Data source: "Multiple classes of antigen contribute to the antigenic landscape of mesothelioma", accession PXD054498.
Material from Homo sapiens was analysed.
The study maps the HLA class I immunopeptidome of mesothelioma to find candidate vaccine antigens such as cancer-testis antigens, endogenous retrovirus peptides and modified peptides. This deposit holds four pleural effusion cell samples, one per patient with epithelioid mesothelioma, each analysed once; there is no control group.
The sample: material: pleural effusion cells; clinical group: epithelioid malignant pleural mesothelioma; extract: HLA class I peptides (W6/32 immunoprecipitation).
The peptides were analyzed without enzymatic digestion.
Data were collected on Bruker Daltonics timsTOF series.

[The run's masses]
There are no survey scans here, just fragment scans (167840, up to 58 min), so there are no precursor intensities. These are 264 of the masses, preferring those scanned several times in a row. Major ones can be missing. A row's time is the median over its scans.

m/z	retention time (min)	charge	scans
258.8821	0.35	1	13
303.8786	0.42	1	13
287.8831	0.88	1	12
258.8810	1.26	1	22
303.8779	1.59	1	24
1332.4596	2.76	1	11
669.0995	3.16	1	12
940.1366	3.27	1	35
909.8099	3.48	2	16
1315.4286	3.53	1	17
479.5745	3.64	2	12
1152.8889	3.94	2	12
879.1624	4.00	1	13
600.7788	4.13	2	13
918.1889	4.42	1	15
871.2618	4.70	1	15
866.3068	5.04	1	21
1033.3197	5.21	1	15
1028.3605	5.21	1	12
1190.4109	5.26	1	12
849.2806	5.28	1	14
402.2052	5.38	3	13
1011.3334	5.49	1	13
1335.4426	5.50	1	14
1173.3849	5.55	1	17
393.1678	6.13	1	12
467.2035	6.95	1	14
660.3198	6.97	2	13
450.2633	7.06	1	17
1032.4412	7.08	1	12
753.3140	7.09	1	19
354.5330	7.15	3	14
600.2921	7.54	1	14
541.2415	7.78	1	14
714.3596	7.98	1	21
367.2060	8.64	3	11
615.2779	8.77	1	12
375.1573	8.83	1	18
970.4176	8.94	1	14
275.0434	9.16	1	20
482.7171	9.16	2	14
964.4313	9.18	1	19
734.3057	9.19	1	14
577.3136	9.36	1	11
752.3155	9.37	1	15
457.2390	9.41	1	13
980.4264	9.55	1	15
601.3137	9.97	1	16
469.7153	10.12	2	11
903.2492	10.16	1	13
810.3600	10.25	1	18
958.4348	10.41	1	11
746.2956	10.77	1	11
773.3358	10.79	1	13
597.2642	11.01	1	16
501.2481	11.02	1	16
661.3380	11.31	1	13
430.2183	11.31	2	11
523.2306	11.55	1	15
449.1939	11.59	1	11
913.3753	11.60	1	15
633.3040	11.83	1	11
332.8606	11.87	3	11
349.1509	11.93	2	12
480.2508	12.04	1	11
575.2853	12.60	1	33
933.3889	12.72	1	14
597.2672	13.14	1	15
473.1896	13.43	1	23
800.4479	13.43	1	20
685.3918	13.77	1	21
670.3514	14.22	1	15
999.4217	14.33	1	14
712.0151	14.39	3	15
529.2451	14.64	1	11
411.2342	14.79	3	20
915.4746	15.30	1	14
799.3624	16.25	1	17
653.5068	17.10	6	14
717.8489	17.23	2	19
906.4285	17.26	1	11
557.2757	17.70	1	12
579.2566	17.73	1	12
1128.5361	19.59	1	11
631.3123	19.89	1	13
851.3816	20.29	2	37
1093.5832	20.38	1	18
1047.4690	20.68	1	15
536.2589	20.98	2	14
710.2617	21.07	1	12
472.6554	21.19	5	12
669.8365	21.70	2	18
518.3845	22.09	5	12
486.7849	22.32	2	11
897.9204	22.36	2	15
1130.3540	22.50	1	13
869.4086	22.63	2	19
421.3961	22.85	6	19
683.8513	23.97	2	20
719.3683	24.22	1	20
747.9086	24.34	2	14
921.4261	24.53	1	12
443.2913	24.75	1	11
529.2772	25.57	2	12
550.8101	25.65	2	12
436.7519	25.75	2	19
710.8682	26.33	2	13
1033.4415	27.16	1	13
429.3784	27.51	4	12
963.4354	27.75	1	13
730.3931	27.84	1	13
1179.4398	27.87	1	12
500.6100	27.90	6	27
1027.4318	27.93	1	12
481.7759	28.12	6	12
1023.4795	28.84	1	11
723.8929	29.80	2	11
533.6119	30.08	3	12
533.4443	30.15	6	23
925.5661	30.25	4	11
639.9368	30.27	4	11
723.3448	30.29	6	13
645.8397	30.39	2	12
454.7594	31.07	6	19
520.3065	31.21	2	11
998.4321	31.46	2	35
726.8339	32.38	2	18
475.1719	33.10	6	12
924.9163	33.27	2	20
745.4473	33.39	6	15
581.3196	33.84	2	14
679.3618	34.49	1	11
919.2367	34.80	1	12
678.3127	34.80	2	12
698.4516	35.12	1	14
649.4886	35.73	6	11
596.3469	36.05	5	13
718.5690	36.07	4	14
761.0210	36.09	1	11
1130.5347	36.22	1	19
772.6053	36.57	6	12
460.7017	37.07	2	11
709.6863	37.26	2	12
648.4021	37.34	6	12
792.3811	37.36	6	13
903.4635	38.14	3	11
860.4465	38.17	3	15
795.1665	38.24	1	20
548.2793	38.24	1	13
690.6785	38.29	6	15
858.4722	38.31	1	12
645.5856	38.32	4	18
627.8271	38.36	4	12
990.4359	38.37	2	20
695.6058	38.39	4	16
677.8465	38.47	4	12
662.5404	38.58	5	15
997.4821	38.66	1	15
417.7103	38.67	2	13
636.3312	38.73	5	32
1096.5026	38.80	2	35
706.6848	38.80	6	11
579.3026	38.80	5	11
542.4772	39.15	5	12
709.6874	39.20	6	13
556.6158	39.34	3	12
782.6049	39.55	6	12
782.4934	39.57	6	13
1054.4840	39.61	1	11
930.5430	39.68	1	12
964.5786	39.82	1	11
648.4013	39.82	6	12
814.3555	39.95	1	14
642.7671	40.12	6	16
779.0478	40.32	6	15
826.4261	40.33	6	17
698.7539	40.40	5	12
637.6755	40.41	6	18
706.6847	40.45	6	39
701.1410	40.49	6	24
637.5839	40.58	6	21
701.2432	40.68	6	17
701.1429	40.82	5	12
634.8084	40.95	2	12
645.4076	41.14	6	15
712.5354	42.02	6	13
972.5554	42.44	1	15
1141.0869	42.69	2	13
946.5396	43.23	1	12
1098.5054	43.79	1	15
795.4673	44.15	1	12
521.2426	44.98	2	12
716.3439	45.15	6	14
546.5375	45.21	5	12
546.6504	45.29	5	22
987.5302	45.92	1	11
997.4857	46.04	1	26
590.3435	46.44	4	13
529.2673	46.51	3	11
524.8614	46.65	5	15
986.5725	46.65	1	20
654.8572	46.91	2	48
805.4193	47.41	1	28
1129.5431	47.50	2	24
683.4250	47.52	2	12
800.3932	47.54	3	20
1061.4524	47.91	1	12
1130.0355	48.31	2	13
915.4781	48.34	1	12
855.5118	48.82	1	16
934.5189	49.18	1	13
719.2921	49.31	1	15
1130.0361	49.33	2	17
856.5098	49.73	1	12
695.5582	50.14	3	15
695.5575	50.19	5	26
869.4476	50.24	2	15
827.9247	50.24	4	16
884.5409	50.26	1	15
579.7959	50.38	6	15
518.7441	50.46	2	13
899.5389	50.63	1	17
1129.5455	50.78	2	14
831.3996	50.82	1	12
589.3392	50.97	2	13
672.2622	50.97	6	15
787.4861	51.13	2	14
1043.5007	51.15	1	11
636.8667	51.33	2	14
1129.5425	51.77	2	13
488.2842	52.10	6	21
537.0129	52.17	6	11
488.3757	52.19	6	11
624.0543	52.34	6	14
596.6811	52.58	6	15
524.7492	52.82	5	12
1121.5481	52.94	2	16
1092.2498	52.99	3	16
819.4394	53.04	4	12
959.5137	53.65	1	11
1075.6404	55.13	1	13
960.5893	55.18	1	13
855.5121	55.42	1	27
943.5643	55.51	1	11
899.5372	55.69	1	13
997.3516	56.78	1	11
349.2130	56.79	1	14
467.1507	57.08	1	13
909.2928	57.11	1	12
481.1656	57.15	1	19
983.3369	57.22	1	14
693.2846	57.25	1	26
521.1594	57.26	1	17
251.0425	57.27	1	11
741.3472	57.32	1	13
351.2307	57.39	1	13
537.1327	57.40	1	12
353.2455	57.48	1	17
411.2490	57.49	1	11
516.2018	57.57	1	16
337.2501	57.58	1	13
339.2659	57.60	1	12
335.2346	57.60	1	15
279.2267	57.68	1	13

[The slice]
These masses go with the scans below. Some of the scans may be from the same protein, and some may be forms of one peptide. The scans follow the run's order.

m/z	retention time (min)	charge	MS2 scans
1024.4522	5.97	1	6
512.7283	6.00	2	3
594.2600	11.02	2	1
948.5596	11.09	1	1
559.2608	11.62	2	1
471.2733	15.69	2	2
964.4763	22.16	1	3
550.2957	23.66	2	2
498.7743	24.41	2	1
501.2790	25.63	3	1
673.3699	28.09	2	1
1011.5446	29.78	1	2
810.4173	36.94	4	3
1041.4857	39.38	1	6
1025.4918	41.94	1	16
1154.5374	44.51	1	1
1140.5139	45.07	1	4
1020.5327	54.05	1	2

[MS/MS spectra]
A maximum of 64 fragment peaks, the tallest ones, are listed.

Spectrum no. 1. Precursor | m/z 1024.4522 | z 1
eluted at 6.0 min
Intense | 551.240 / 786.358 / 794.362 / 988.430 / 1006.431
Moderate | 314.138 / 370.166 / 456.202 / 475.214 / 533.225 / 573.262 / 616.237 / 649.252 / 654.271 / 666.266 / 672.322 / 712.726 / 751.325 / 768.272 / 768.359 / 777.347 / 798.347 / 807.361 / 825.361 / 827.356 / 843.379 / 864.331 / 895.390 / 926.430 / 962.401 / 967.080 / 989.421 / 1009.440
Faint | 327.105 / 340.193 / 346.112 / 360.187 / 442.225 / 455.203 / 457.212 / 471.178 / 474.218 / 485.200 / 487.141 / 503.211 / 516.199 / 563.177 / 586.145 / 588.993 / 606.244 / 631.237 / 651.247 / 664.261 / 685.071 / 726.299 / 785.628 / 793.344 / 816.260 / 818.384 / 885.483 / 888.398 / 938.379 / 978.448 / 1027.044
Possible peptides:
1. ETKDPTNGY, probability 99%
Protein: Kin of IRRE-like protein 2 (KIRREL2, Q6UWL6)
Fragment ions:
- 551.240: y5
- 666.266: y6
- 794.362: y7
- 895.390: y8
- 474.218: b4
- 672.322: b6
- 786.358: b7
- 843.379: b8
- 533.225: y5-H2O
- 649.252: y6-NH3
- 777.347: y7-NH3
- 456.202: b4-H2O
- 768.359: b7-H2O
- 825.361: b8-H2O
- 1006.431: precursor-H2O
- 314.138: int. DPT
- 370.166: int. PTNG
- 442.225: int. TKDP
- 457.212: b4-H2O M+1

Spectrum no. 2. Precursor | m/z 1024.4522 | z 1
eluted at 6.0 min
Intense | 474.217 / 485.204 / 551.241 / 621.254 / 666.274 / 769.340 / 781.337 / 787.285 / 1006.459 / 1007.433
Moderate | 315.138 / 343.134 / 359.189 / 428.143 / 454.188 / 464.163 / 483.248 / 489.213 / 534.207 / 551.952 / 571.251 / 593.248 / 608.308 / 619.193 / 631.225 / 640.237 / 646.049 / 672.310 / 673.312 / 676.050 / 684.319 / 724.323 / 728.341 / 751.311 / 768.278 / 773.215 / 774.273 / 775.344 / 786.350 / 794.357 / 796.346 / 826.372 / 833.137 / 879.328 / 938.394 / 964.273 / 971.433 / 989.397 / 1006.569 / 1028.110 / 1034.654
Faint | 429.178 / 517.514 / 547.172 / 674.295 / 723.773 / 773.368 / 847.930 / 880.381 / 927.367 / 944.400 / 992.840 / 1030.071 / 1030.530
The same precursor as scan 1 and at about the same time. The peaks in common include scan 1's b4, b6, b7, y5, y6 and y7.
Possible peptides:
1. ETKDPTNGY, probability 99%
Protein: Kin of IRRE-like protein 2 (KIRREL2, Q6UWL6)
Fragment ions:
- 454.188: y4
- 551.241: y5
- 666.274: y6
- 794.357: y7
- 359.189: b3
- 474.217: b4
- 672.310: b6
- 786.350: b7
- 534.207: y5-NH3
- 769.340: b7-NH3
- 1007.433: precursor-NH3

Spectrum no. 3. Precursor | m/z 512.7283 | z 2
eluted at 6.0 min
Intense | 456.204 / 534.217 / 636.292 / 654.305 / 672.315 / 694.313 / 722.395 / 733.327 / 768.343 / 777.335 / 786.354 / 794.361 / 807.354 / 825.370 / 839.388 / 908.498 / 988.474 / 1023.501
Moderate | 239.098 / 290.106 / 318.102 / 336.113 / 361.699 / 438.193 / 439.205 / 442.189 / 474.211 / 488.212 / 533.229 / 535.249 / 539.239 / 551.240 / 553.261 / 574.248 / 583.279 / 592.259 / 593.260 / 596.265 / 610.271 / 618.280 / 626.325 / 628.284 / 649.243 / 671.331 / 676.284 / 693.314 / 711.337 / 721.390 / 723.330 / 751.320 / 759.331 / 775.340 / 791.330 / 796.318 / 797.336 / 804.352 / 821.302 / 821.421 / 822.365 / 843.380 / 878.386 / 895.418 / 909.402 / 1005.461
The same neutral mass as scan 1, in a different charge state and at about the same time. Shared peaks include that scan's b4, b6, b7, b8, y5 and y7.
Possible peptides:
1. ETKDPTNGY, probability 99%
Protein: Kin of IRRE-like protein 2 (KIRREL2, Q6UWL6)
Fragment ions:
- 239.098: y2
- 551.240: y5
- 794.361: y7
- 895.418: y8
- 474.211: b4
- 672.315: b6
- 786.354: b7
- 843.380: b8
- 336.113: y3-NH3
- 533.229: y5-H2O
- 534.217: y5-NH3
- 649.243: y6-NH3
- 777.335: y7-NH3
- 878.386: y8-NH3
- 439.205: y8-H2O^2
- 456.204: b4-H2O
- 553.261: b5-H2O
- 654.305: b6-H2O
- 768.343: b7-H2O
- 825.370: b8-H2O

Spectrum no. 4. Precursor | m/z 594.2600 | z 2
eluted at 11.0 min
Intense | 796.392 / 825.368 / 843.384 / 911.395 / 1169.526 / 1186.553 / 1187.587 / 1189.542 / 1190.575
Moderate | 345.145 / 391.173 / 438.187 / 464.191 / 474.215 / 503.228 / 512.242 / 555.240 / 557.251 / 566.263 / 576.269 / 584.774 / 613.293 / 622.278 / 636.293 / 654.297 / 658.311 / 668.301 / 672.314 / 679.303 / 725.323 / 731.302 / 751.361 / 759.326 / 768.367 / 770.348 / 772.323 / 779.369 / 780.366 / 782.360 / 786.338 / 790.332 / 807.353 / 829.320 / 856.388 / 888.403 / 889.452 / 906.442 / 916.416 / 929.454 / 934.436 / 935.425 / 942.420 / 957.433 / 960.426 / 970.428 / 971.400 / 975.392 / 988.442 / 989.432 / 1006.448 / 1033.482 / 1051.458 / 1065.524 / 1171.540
Against scan 1, this peptide measures about 163.06 Da heavier. Shared peaks include that scan's b4, b6 and b8. Moved by the same mass: scan 1's y6 to 829.320 (y7 here), y7 to 957.433 (y8 here).
Possible peptides:
1. ETKDPTNGYY, probability 99%
Protein: Kin of IRRE-like protein 2 (KIRREL2, Q6UWL6)
Fragment ions:
- 345.145: y2
- 829.320: y7
- 957.433: y8
- 474.215: b4
- 672.314: b6
- 786.338: b7
- 843.384: b8
- 1006.448: b9
- 654.297: b6-H2O
- 768.367: b7-H2O
- 825.368: b8-H2O
- 988.442: b9-H2O
- 989.432: b9-NH3

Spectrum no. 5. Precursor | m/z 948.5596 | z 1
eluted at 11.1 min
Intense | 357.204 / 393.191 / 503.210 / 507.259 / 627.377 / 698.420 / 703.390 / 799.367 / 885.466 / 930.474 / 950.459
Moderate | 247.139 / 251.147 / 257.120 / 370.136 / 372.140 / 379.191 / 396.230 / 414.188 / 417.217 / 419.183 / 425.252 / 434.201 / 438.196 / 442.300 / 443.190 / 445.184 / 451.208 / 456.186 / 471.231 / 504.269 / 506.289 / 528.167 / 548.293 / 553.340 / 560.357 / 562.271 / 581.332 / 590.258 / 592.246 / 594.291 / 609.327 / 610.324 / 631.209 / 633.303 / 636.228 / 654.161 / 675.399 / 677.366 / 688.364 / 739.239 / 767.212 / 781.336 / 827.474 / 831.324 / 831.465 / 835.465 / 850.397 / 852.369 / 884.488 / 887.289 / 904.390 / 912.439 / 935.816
Possible peptides:
1. IHAGQPVKV, probability 99%
Protein: 116 kDa U5 small nuclear ribonucleoprotein component (EFTUD2, Q15029)
Fragment ions:
- 442.300: y4
- 627.377: y6
- 698.420: y7
- 835.465: y8
- 251.147: b2
- 379.191: b4
- 507.259: b5
- 703.390: b7
- 831.465: b8
- 553.340: y5-NH3
- 257.120: int. AGQ

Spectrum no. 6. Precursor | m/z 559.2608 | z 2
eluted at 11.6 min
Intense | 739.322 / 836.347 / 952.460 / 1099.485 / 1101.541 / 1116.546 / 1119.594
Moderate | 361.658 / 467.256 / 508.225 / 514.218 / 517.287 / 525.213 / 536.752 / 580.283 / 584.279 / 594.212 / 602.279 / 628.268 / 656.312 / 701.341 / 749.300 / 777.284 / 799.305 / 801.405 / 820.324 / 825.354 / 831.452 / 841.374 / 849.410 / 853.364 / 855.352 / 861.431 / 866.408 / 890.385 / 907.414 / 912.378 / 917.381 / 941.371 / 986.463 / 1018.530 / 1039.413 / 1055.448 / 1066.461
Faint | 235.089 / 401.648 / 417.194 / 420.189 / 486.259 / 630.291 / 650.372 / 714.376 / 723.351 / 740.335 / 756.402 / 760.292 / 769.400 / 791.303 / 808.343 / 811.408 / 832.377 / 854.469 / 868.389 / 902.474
Possible peptides:
1. NHNMNKNVF, probability 99%
Protein: Disks large-associated protein 5 (DLGAP5, Q15398)
Fragment ions:
- 866.408: y7
- 739.322: b6
- 853.364: b7
- 952.460: b8
- 849.410: y7-NH3
- 986.463: y8-NH3
- 235.089: b2-NH3
- 594.212: b5-NH3
- 361.658: b6-NH3^2
- 836.347: b7-NH3
- 740.335: b6 M+1

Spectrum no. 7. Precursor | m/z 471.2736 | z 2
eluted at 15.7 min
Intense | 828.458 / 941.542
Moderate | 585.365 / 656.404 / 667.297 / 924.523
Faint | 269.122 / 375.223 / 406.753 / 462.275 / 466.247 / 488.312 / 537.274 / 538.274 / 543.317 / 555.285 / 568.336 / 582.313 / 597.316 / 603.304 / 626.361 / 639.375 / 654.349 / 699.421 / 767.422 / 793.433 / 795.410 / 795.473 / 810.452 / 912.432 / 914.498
Possible peptides:
1. ERAPTVRL, probability 99%
Protein: Granulocyte colony-stimulating factor receptor (CSF3R, Q99062)
Fragment ions:
- 488.312: y4
- 585.365: y5
- 656.404: y6
- 406.753: y7^2
- 555.285: b5
- 654.349: b6
- 810.452: b7
- 568.336: y5-NH3
- 639.375: y6-NH3
- 795.473: y7-NH3
- 269.122: b2-NH3
- 537.274: b5-H2O
- 793.433: b7-NH3
- 626.361: a6
- 462.275: precursor-H2O^2
- 941.542: precursor

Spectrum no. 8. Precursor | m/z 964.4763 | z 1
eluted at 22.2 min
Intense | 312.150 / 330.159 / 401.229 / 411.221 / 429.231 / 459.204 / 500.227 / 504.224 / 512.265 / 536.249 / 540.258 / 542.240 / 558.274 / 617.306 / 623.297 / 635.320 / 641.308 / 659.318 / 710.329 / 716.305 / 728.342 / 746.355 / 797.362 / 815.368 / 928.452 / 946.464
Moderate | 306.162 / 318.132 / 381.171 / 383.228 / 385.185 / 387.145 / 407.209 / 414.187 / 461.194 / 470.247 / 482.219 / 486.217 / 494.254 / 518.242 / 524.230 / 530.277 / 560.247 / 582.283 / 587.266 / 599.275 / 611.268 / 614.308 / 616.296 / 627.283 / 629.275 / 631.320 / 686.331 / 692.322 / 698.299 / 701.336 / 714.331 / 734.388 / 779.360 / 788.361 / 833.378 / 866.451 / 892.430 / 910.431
Possible peptides:
1. ETVVETSSL, probability 99%
Protein: 116 kDa U5 small nuclear ribonucleoprotein component (EFTUD2, Q15029)
Fragment ions:
- 306.162: y3
- 407.209: y4
- 536.249: y5
- 635.320: y6
- 734.388: y7
- 330.159: b3
- 429.231: b4
- 558.274: b5
- 659.318: b6
- 746.355: b7
- 833.378: b8
- 518.242: y5-H2O
- 617.306: y6-H2O
- 411.221: b4-H2O
- 540.258: b5-H2O
- 641.308: b6-H2O
- 728.342: b7-H2O
- 815.368: b8-H2O
- 401.229: a4
- 530.277: a5
- 631.320: a6
- 946.464: precursor-H2O
- 318.132: int. ETS

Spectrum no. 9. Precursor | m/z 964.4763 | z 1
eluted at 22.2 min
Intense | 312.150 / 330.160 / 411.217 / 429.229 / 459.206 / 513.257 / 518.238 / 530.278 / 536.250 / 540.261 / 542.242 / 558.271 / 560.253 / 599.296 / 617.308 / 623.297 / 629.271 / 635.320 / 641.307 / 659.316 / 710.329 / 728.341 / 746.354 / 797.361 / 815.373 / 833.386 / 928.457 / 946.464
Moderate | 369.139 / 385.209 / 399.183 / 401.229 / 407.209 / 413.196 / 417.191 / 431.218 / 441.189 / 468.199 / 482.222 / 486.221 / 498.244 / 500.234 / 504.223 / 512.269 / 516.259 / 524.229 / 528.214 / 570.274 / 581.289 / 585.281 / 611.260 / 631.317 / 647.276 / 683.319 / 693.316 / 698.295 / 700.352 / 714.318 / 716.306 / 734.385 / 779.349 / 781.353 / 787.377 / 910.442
Same precursor as scan 8 and at about the same time. Shared peaks include that scan's b5, b6, b7, b8, y4, y5, y6 and y7.
Possible peptides:
1. ETVVETSSL, probability 99%
Protein: 116 kDa U5 small nuclear ribonucleoprotein component (EFTUD2, Q15029)
Fragment ions:
- 407.209: y4
- 536.250: y5
- 635.320: y6
- 734.385: y7
- 330.160: b3
- 429.229: b4
- 558.271: b5
- 659.316: b6
- 746.354: b7
- 833.386: b8
- 518.238: y5-H2O
- 617.308: y6-H2O
- 411.217: b4-H2O
- 540.261: b5-H2O
- 641.307: b6-H2O
- 728.341: b7-H2O
- 815.373: b8-H2O
- 401.229: a4
- 530.278: a5
- 631.317: a6
- 946.464: precursor-H2O
- 417.191: int. VETS

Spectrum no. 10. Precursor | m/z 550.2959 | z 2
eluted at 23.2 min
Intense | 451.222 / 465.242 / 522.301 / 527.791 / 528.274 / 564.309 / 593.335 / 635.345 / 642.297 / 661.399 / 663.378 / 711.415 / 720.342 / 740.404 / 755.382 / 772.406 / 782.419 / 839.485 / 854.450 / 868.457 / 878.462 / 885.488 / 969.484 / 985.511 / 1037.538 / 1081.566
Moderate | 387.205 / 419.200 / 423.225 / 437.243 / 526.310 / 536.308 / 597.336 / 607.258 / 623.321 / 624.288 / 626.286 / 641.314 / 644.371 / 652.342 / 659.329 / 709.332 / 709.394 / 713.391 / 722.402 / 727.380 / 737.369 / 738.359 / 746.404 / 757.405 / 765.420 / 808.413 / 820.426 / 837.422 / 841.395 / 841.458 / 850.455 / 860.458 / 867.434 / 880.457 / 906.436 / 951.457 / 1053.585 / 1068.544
Possible peptides:
1. DVIHKFNNL, probability 99%
Protein: Disks large-associated protein 5 (DLGAP5, Q15398)
Fragment ions:
- 635.345: y5
- 772.406: y6
- 885.488: y7
- 465.242: b4
- 593.335: b5
- 740.404: b6
- 854.450: b7
- 755.382: y6-NH3
- 868.457: y7-NH3
- 722.402: b6-H2O
- 837.422: b7-NH3
- 951.457: b8-NH3
- 437.243: a4
- 526.310: int. IHKF

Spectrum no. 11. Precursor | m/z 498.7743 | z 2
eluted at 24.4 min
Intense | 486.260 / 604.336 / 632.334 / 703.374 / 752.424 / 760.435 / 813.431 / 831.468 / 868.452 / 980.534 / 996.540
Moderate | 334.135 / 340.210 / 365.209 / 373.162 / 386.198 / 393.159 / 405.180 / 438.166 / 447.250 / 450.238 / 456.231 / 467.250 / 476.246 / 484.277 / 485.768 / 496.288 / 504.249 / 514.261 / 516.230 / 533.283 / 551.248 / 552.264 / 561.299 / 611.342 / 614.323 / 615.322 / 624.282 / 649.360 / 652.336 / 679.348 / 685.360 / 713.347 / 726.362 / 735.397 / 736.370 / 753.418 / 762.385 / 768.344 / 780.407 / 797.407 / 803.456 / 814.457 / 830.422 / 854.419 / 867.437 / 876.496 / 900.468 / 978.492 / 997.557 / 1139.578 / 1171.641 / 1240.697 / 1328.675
Possible peptides:
1. KAADFVKAF, probability 99%
Protein: RNA-binding protein PNO1 (PNO1, Q9NRX1)
Fragment ions:
- 365.209: y3
- 611.342: y5
- 726.362: y6
- 797.407: y7
- 868.452: y8
- 386.198: b4
- 533.283: b5
- 632.334: b6
- 760.435: b7
- 831.468: b8
- 447.250: y4-NH3
- 780.407: y7-NH3
- 516.230: b5-NH3
- 614.323: b6-H2O
- 615.322: b6-NH3
- 813.431: b8-H2O
- 814.457: b8-NH3
- 604.336: a6
- 996.540: precursor
- 334.135: int. ADF
- 997.557: precursor M+1

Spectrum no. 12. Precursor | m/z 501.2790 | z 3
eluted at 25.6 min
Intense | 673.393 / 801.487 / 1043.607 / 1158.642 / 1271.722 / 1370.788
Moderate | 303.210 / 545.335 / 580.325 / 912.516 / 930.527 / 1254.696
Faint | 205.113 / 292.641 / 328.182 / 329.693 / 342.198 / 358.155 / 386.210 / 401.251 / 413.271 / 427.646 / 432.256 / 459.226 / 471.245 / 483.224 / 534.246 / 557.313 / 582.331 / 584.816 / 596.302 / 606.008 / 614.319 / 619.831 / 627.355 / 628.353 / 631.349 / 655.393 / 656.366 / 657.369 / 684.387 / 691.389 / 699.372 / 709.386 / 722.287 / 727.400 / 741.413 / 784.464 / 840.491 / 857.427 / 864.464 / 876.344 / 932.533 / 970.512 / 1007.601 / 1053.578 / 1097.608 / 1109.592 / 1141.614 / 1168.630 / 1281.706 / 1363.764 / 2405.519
Possible peptides:
1. MVIDLEKQIEKR, probability 99%
Protein: Pre-mRNA-splicing factor SYF2 (SYF2, O95926)
Fragment ions:
- 303.210: y2
- 432.256: y3
- 545.335: y4
- 673.393: y5
- 801.487: y6
- 401.251: y6^2
- 930.527: y7
- 1043.607: y8
- 1158.642: y9
- 1271.722: y10
- 1370.788: y11
- 459.226: b4
- 655.393: y5-H2O
- 656.366: y5-NH3
- 784.464: y6-NH3
- 912.516: y7-H2O
- 1141.614: y9-NH3
- 1254.696: y10-NH3
- 627.355: y10-H2O^2
- 328.182: int. VID
- 342.198: int. IDL
- 358.155: int. DLE
- 471.245: int. IDLE

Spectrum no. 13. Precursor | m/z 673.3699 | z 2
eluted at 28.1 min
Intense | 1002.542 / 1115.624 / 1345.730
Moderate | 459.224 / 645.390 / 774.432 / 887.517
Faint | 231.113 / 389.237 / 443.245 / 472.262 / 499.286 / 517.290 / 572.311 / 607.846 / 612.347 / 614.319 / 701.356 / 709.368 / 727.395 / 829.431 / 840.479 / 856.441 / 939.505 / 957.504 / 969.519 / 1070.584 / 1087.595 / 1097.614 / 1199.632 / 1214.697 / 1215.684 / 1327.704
Against scan 12, this peptide measures about 156.09 Da lighter. The peaks in common include that scan's b4. Moved by the same mass: that scan's y4 to 389.237 (y3 here), y5 to 517.290 (y4 here), y6 to 645.390 (y5 here), y7 to 774.432 (y6 here), y8 to 887.517 (y7 here).
Possible peptides:
1. MVIDLEKQIEK, probability 99%
Protein: Pre-mRNA-splicing factor SYF2 (SYF2, O95926)
Fragment ions:
- 389.237: y3
- 517.290: y4
- 645.390: y5
- 774.432: y6
- 887.517: y7
- 1002.542: y8
- 1115.624: y9
- 1214.697: y10
- 607.846: y10^2
- 231.113: b2
- 459.224: b4
- 572.311: b5
- 701.356: b6
- 957.504: b8
- 1070.584: b9
- 1199.632: b10
- 499.286: y4-H2O
- 1097.614: y9-H2O
- 939.505: b8-H2O
- 1345.730: precursor
- 1215.684: y10 M+1

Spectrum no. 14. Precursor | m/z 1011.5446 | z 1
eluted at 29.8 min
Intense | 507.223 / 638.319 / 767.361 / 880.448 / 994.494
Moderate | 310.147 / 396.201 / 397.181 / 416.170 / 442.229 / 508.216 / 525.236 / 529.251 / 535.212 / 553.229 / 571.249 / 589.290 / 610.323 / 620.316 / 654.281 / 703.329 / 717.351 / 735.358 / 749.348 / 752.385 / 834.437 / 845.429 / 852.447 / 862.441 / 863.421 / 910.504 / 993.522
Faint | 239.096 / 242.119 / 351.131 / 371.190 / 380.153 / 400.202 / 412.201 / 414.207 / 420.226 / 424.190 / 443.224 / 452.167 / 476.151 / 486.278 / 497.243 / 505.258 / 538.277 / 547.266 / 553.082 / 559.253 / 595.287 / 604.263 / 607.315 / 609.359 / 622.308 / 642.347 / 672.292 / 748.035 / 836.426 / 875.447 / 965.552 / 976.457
Possible peptides:
1. THASQIELL, probability 99%
Protein: MAD2L1-binding protein (MAD2L1BP, Q15013)
Fragment ions:
- 910.504: y8
- 310.147: b3
- 397.181: b4
- 525.236: b5
- 638.319: b6
- 767.361: b7
- 880.448: b8
- 507.223: b5-H2O
- 508.216: b5-NH3
- 620.316: b6-H2O
- 749.348: b7-H2O
- 862.441: b8-H2O
- 863.421: b8-NH3
- 497.243: a5
- 610.323: a6
- 852.447: a8
- 993.522: precursor-H2O
- 994.494: precursor-NH3
- 371.190: int. QIE
- 424.190: int. HASQ

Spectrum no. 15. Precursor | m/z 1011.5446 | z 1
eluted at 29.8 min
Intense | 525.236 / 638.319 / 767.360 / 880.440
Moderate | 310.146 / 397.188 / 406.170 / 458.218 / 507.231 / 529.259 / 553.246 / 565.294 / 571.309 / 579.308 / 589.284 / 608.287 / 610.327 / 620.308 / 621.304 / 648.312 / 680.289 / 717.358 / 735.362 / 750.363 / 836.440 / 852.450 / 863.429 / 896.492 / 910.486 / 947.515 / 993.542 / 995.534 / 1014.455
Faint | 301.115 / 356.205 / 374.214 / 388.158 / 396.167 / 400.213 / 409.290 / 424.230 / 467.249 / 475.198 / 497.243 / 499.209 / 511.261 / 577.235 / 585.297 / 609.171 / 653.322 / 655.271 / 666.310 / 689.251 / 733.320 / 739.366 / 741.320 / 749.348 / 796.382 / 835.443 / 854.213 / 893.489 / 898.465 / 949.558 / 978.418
Same precursor as scan 14 and at about the same time. Shared peaks include that scan's b3, b5, b6, b7, b8 and y8.
Possible peptides:
1. THASQIELL, probability 99%
Protein: MAD2L1-binding protein (MAD2L1BP, Q15013)
Fragment ions:
- 910.486: y8
- 310.146: b3
- 525.236: b5
- 638.319: b6
- 767.360: b7
- 880.440: b8
- 507.231: b5-H2O
- 620.308: b6-H2O
- 749.348: b7-H2O
- 497.243: a5
- 610.327: a6
- 739.366: a7
- 852.450: a8
- 400.213: int. ASQI
- 458.218: int. SQIE

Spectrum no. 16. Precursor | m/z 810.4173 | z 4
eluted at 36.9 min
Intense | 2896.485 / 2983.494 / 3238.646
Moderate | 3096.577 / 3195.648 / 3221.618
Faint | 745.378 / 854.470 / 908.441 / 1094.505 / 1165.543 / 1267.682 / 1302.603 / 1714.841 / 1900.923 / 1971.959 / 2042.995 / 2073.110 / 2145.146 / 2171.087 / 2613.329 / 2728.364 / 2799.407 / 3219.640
Possible peptides: no confident match

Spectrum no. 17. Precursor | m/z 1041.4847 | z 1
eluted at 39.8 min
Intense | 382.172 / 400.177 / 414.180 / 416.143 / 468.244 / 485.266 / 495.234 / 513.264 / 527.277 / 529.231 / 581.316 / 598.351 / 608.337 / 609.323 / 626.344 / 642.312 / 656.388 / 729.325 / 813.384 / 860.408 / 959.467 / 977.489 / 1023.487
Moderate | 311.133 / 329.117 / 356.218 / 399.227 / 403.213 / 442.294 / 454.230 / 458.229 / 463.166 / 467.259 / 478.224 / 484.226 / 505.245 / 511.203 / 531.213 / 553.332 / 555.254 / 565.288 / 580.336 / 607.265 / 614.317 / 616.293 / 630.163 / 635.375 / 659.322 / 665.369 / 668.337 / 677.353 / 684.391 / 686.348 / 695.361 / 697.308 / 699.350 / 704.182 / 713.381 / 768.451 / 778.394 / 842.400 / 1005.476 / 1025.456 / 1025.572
Possible peptides:
1. EVNGLISM(+15.99)Y, probability 99%
Protein: 116 kDa U5 small nuclear ribonucleoprotein component (EFTUD2, Q15029)
Fragment ions:
- 329.117: y2
- 416.143: y3
- 529.231: y4
- 642.312: y5
- 699.350: y6
- 813.384: y7
- 400.177: b4
- 513.264: b5
- 626.344: b6
- 713.381: b7
- 860.408: b8
- 511.203: y4-H2O
- 382.172: b4-H2O
- 495.234: b5-H2O
- 608.337: b6-H2O
- 609.323: b6-NH3
- 695.361: b7-H2O
- 842.400: b8-H2O
- 485.266: a5
- 598.351: a6
- 977.489: precursor-CH4SO
- 1023.487: precursor-H2O

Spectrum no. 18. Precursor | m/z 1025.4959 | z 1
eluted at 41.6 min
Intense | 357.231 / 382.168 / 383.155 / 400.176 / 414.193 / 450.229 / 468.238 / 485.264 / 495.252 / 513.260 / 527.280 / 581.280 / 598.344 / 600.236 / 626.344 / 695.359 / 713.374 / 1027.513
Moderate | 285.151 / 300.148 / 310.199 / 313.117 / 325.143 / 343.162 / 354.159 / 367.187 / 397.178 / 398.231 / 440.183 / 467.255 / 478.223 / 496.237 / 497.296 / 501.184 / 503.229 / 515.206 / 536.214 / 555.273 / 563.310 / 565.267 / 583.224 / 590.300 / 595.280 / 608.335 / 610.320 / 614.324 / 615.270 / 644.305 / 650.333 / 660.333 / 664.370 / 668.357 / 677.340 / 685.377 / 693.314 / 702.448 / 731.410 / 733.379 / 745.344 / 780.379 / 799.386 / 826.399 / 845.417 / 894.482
Against scan 17, the neutral mass is about 15.99 Da lighter. Shared peaks include scan 17's b4, b5, b6 and b7.
Possible peptides:
1. EVNGLISMY, probability 99%
Protein: 116 kDa U5 small nuclear ribonucleoprotein component (EFTUD2, Q15029)
Fragment ions:
- 313.117: y2
- 343.162: b3
- 400.176: b4
- 513.260: b5
- 626.344: b6
- 713.374: b7
- 382.168: b4-H2O
- 383.155: b4-NH3
- 495.252: b5-H2O
- 496.237: b5-NH3
- 608.335: b6-H2O
- 695.359: b7-H2O
- 826.399: b8-H2O
- 485.264: a5
- 598.344: a6
- 685.377: a7
- 285.151: int. NGL
- 398.231: int. NGLI

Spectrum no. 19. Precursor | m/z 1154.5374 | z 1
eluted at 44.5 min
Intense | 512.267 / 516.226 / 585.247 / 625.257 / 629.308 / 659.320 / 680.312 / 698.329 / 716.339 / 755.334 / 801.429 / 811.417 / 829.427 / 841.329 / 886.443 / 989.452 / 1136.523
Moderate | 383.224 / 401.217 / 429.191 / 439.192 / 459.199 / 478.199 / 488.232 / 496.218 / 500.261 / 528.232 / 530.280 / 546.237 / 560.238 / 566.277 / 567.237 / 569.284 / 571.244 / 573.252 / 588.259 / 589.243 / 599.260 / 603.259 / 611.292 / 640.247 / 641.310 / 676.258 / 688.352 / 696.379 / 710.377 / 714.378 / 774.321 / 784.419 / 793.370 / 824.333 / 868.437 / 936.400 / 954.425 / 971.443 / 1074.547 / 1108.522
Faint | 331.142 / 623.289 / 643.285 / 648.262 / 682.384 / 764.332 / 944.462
Possible peptides:
1. TVISEEGIGCF, probability 99%
Protein: Putative phosphoserine phosphatase-like protein (PSPHP1, O15172)
Fragment ions:
- 439.192: y4
- 496.218: y5
- 625.257: y6
- 841.329: y8
- 954.425: y9
- 530.280: b5
- 659.320: b6
- 716.339: b7
- 829.427: b8
- 886.443: b9
- 989.452: b10
- 936.400: y9-H2O
- 512.267: b5-H2O
- 641.310: b6-H2O
- 698.329: b7-H2O
- 811.417: b8-H2O
- 868.437: b9-H2O
- 971.443: b10-H2O
- 688.352: a7
- 801.429: a8
- 1136.523: precursor-H2O
- 331.142: int. GIGC
- 429.191: int. EEGI
- 459.199: int. ISEE

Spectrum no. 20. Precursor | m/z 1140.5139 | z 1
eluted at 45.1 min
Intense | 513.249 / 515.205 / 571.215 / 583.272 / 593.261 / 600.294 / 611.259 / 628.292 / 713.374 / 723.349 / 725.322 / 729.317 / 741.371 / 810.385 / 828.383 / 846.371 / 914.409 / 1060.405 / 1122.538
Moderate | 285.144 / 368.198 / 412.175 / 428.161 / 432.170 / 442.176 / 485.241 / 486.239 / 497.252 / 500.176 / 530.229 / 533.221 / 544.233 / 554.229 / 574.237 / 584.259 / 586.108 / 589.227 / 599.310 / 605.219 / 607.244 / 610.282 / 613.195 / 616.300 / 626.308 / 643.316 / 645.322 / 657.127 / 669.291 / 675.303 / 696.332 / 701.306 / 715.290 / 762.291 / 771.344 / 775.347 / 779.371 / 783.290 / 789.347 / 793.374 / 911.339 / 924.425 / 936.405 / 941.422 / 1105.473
Against scan 18, the neutral mass is about 115.02 Da heavier. Shifted by that mass: that scan's b4 to 515.205 (b5 here), b5 to 628.292 (b6 here), b6 to 741.371 (b7 here), b7 to 828.383 (b8 here).
Possible peptides:
1. DEVNGLISMY, probability 90%
Protein: 116 kDa U5 small nuclear ribonucleoprotein component (EFTUD2, Q15029)
Fragment ions:
- 513.249: y4
- 626.308: y5
- 515.205: b5
- 628.292: b6
- 741.371: b7
- 828.383: b8
- 779.371: y7-H2O
- 610.282: b6-H2O
- 611.259: b6-NH3
- 723.349: b7-H2O
- 810.385: b8-H2O
- 941.422: b9-H2O
- 600.294: a6
- 713.374: a7
- 1122.538: precursor-H2O

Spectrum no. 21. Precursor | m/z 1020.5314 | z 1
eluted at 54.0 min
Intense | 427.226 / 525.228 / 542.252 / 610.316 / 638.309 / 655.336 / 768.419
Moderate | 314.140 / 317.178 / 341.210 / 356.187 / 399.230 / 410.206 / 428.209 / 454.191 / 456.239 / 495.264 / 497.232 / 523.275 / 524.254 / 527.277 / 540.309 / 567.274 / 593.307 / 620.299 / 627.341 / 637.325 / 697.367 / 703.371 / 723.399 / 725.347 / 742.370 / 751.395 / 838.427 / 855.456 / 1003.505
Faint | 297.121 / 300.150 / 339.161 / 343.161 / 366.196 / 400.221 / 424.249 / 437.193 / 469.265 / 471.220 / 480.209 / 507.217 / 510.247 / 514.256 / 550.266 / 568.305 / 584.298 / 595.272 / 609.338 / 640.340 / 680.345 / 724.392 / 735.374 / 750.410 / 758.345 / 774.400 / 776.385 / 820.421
Possible peptides:
1. DIAQNILSF, probability 99%
Protein: Erythroid differentiation-related factor 1 (EDRF1, Q3B7T1)
Fragment ions:
- 366.196: y3
- 593.307: y5
- 300.150: b3
- 428.209: b4
- 542.252: b5
- 655.336: b6
- 768.419: b7
- 855.456: b8
- 703.371: y6-H2O
- 774.400: y7-H2O
- 410.206: b4-H2O
- 524.254: b5-H2O
- 525.228: b5-NH3
- 637.325: b6-H2O
- 638.309: b6-NH3
- 750.410: b7-H2O
- 751.395: b7-NH3
- 838.427: b8-NH3
- 400.221: a4
- 514.256: a5
- 627.341: a6
- 1003.505: precursor-NH3
- 314.140: int. AQN
- 341.210: int. NIL
- 356.187: int. QNI
- 427.226: int. IAQN
- 469.265: int. QNIL

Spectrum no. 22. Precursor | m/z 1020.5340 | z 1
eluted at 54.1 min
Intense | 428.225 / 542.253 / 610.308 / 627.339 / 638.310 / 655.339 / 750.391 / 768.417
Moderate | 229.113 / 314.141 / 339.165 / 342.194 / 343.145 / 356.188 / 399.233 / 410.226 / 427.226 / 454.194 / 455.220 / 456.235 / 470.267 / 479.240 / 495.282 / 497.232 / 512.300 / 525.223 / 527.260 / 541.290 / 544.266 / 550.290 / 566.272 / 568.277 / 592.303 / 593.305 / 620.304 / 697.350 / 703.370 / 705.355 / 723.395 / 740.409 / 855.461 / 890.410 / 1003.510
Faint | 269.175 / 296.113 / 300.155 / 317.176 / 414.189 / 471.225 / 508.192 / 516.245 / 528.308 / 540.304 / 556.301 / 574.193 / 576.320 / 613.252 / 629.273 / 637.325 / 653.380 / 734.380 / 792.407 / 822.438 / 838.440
Same precursor as scan 21 and at about the same time. Recurring here: scan 21's b3, b5, b6, b7, b8 and y5.
Possible peptides:
1. DIAQNILSF, probability 99%
Protein: Erythroid differentiation-related factor 1 (EDRF1, Q3B7T1)
Fragment ions:
- 593.305: y5
- 792.407: y7
- 229.113: b2
- 300.155: b3
- 428.225: b4
- 542.253: b5
- 655.339: b6
- 768.417: b7
- 855.461: b8
- 576.320: y5-NH3
- 703.370: y6-H2O
- 525.223: b5-NH3
- 637.325: b6-H2O
- 638.310: b6-NH3
- 750.391: b7-H2O
- 838.440: b8-NH3
- 627.339: a6
- 1003.510: precursor-NH3
- 314.141: int. AQN
- 356.188: int. QNI
- 427.226: int. IAQN

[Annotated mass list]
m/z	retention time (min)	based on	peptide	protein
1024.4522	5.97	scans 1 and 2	ETKDPTNGY	KIRREL2
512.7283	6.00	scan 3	ETKDPTNGY	KIRREL2
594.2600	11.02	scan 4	ETKDPTNGYY	KIRREL2
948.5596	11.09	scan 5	IHAGQPVKV	EFTUD2
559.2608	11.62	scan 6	NHNMNKNVF	DLGAP5
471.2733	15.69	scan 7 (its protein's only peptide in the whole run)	ERAPTVRL	CSF3R (rests on one peptide)
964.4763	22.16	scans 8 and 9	ETVVETSSL	EFTUD2
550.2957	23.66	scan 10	DVIHKFNNL	DLGAP5
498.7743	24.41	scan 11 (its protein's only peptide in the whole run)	KAADFVKAF	PNO1 (rests on one peptide)
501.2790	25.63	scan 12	MVIDLEKQIEKR	SYF2
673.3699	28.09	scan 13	MVIDLEKQIEK	SYF2
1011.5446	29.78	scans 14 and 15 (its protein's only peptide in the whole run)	THASQIELL	MAD2L1BP (rests on one peptide)
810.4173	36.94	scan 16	not assigned	-
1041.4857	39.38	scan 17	EVNGLISM(+15.99)Y	EFTUD2
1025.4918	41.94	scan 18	EVNGLISMY	EFTUD2
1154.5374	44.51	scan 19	TVISEEGIGCF	PSPHP1
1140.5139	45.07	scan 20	DEVNGLISMY	EFTUD2
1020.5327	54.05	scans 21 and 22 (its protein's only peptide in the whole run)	DIAQNILSF	EDRF1 (rests on one peptide)

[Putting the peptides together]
- Scans 1, 2, 3 and 4: 2 peptides of Kin of IRRE-like protein 2 (KIRREL2, Q6UWL6). These scans cover residues 595-604 of its 708 residues.
- Scans 5, 8, 9, 17, 18 and 20: 4 peptides of 116 kDa U5 small nuclear ribonucleoprotein component (EFTUD2, Q15029). These scans cover residues 283-292, 501-509 and 664-672 of its 972 residues.
- Scans 6 and 10: 2 peptides of Disks large-associated protein 5 (DLGAP5, Q15398). These scans cover residues 519-527 and 542-550 of its 846 residues.
- Scans 12 and 13: 2 peptides of Pre-mRNA-splicing factor SYF2 (SYF2, O95926). These scans cover residues 182-193 of its 243 residues.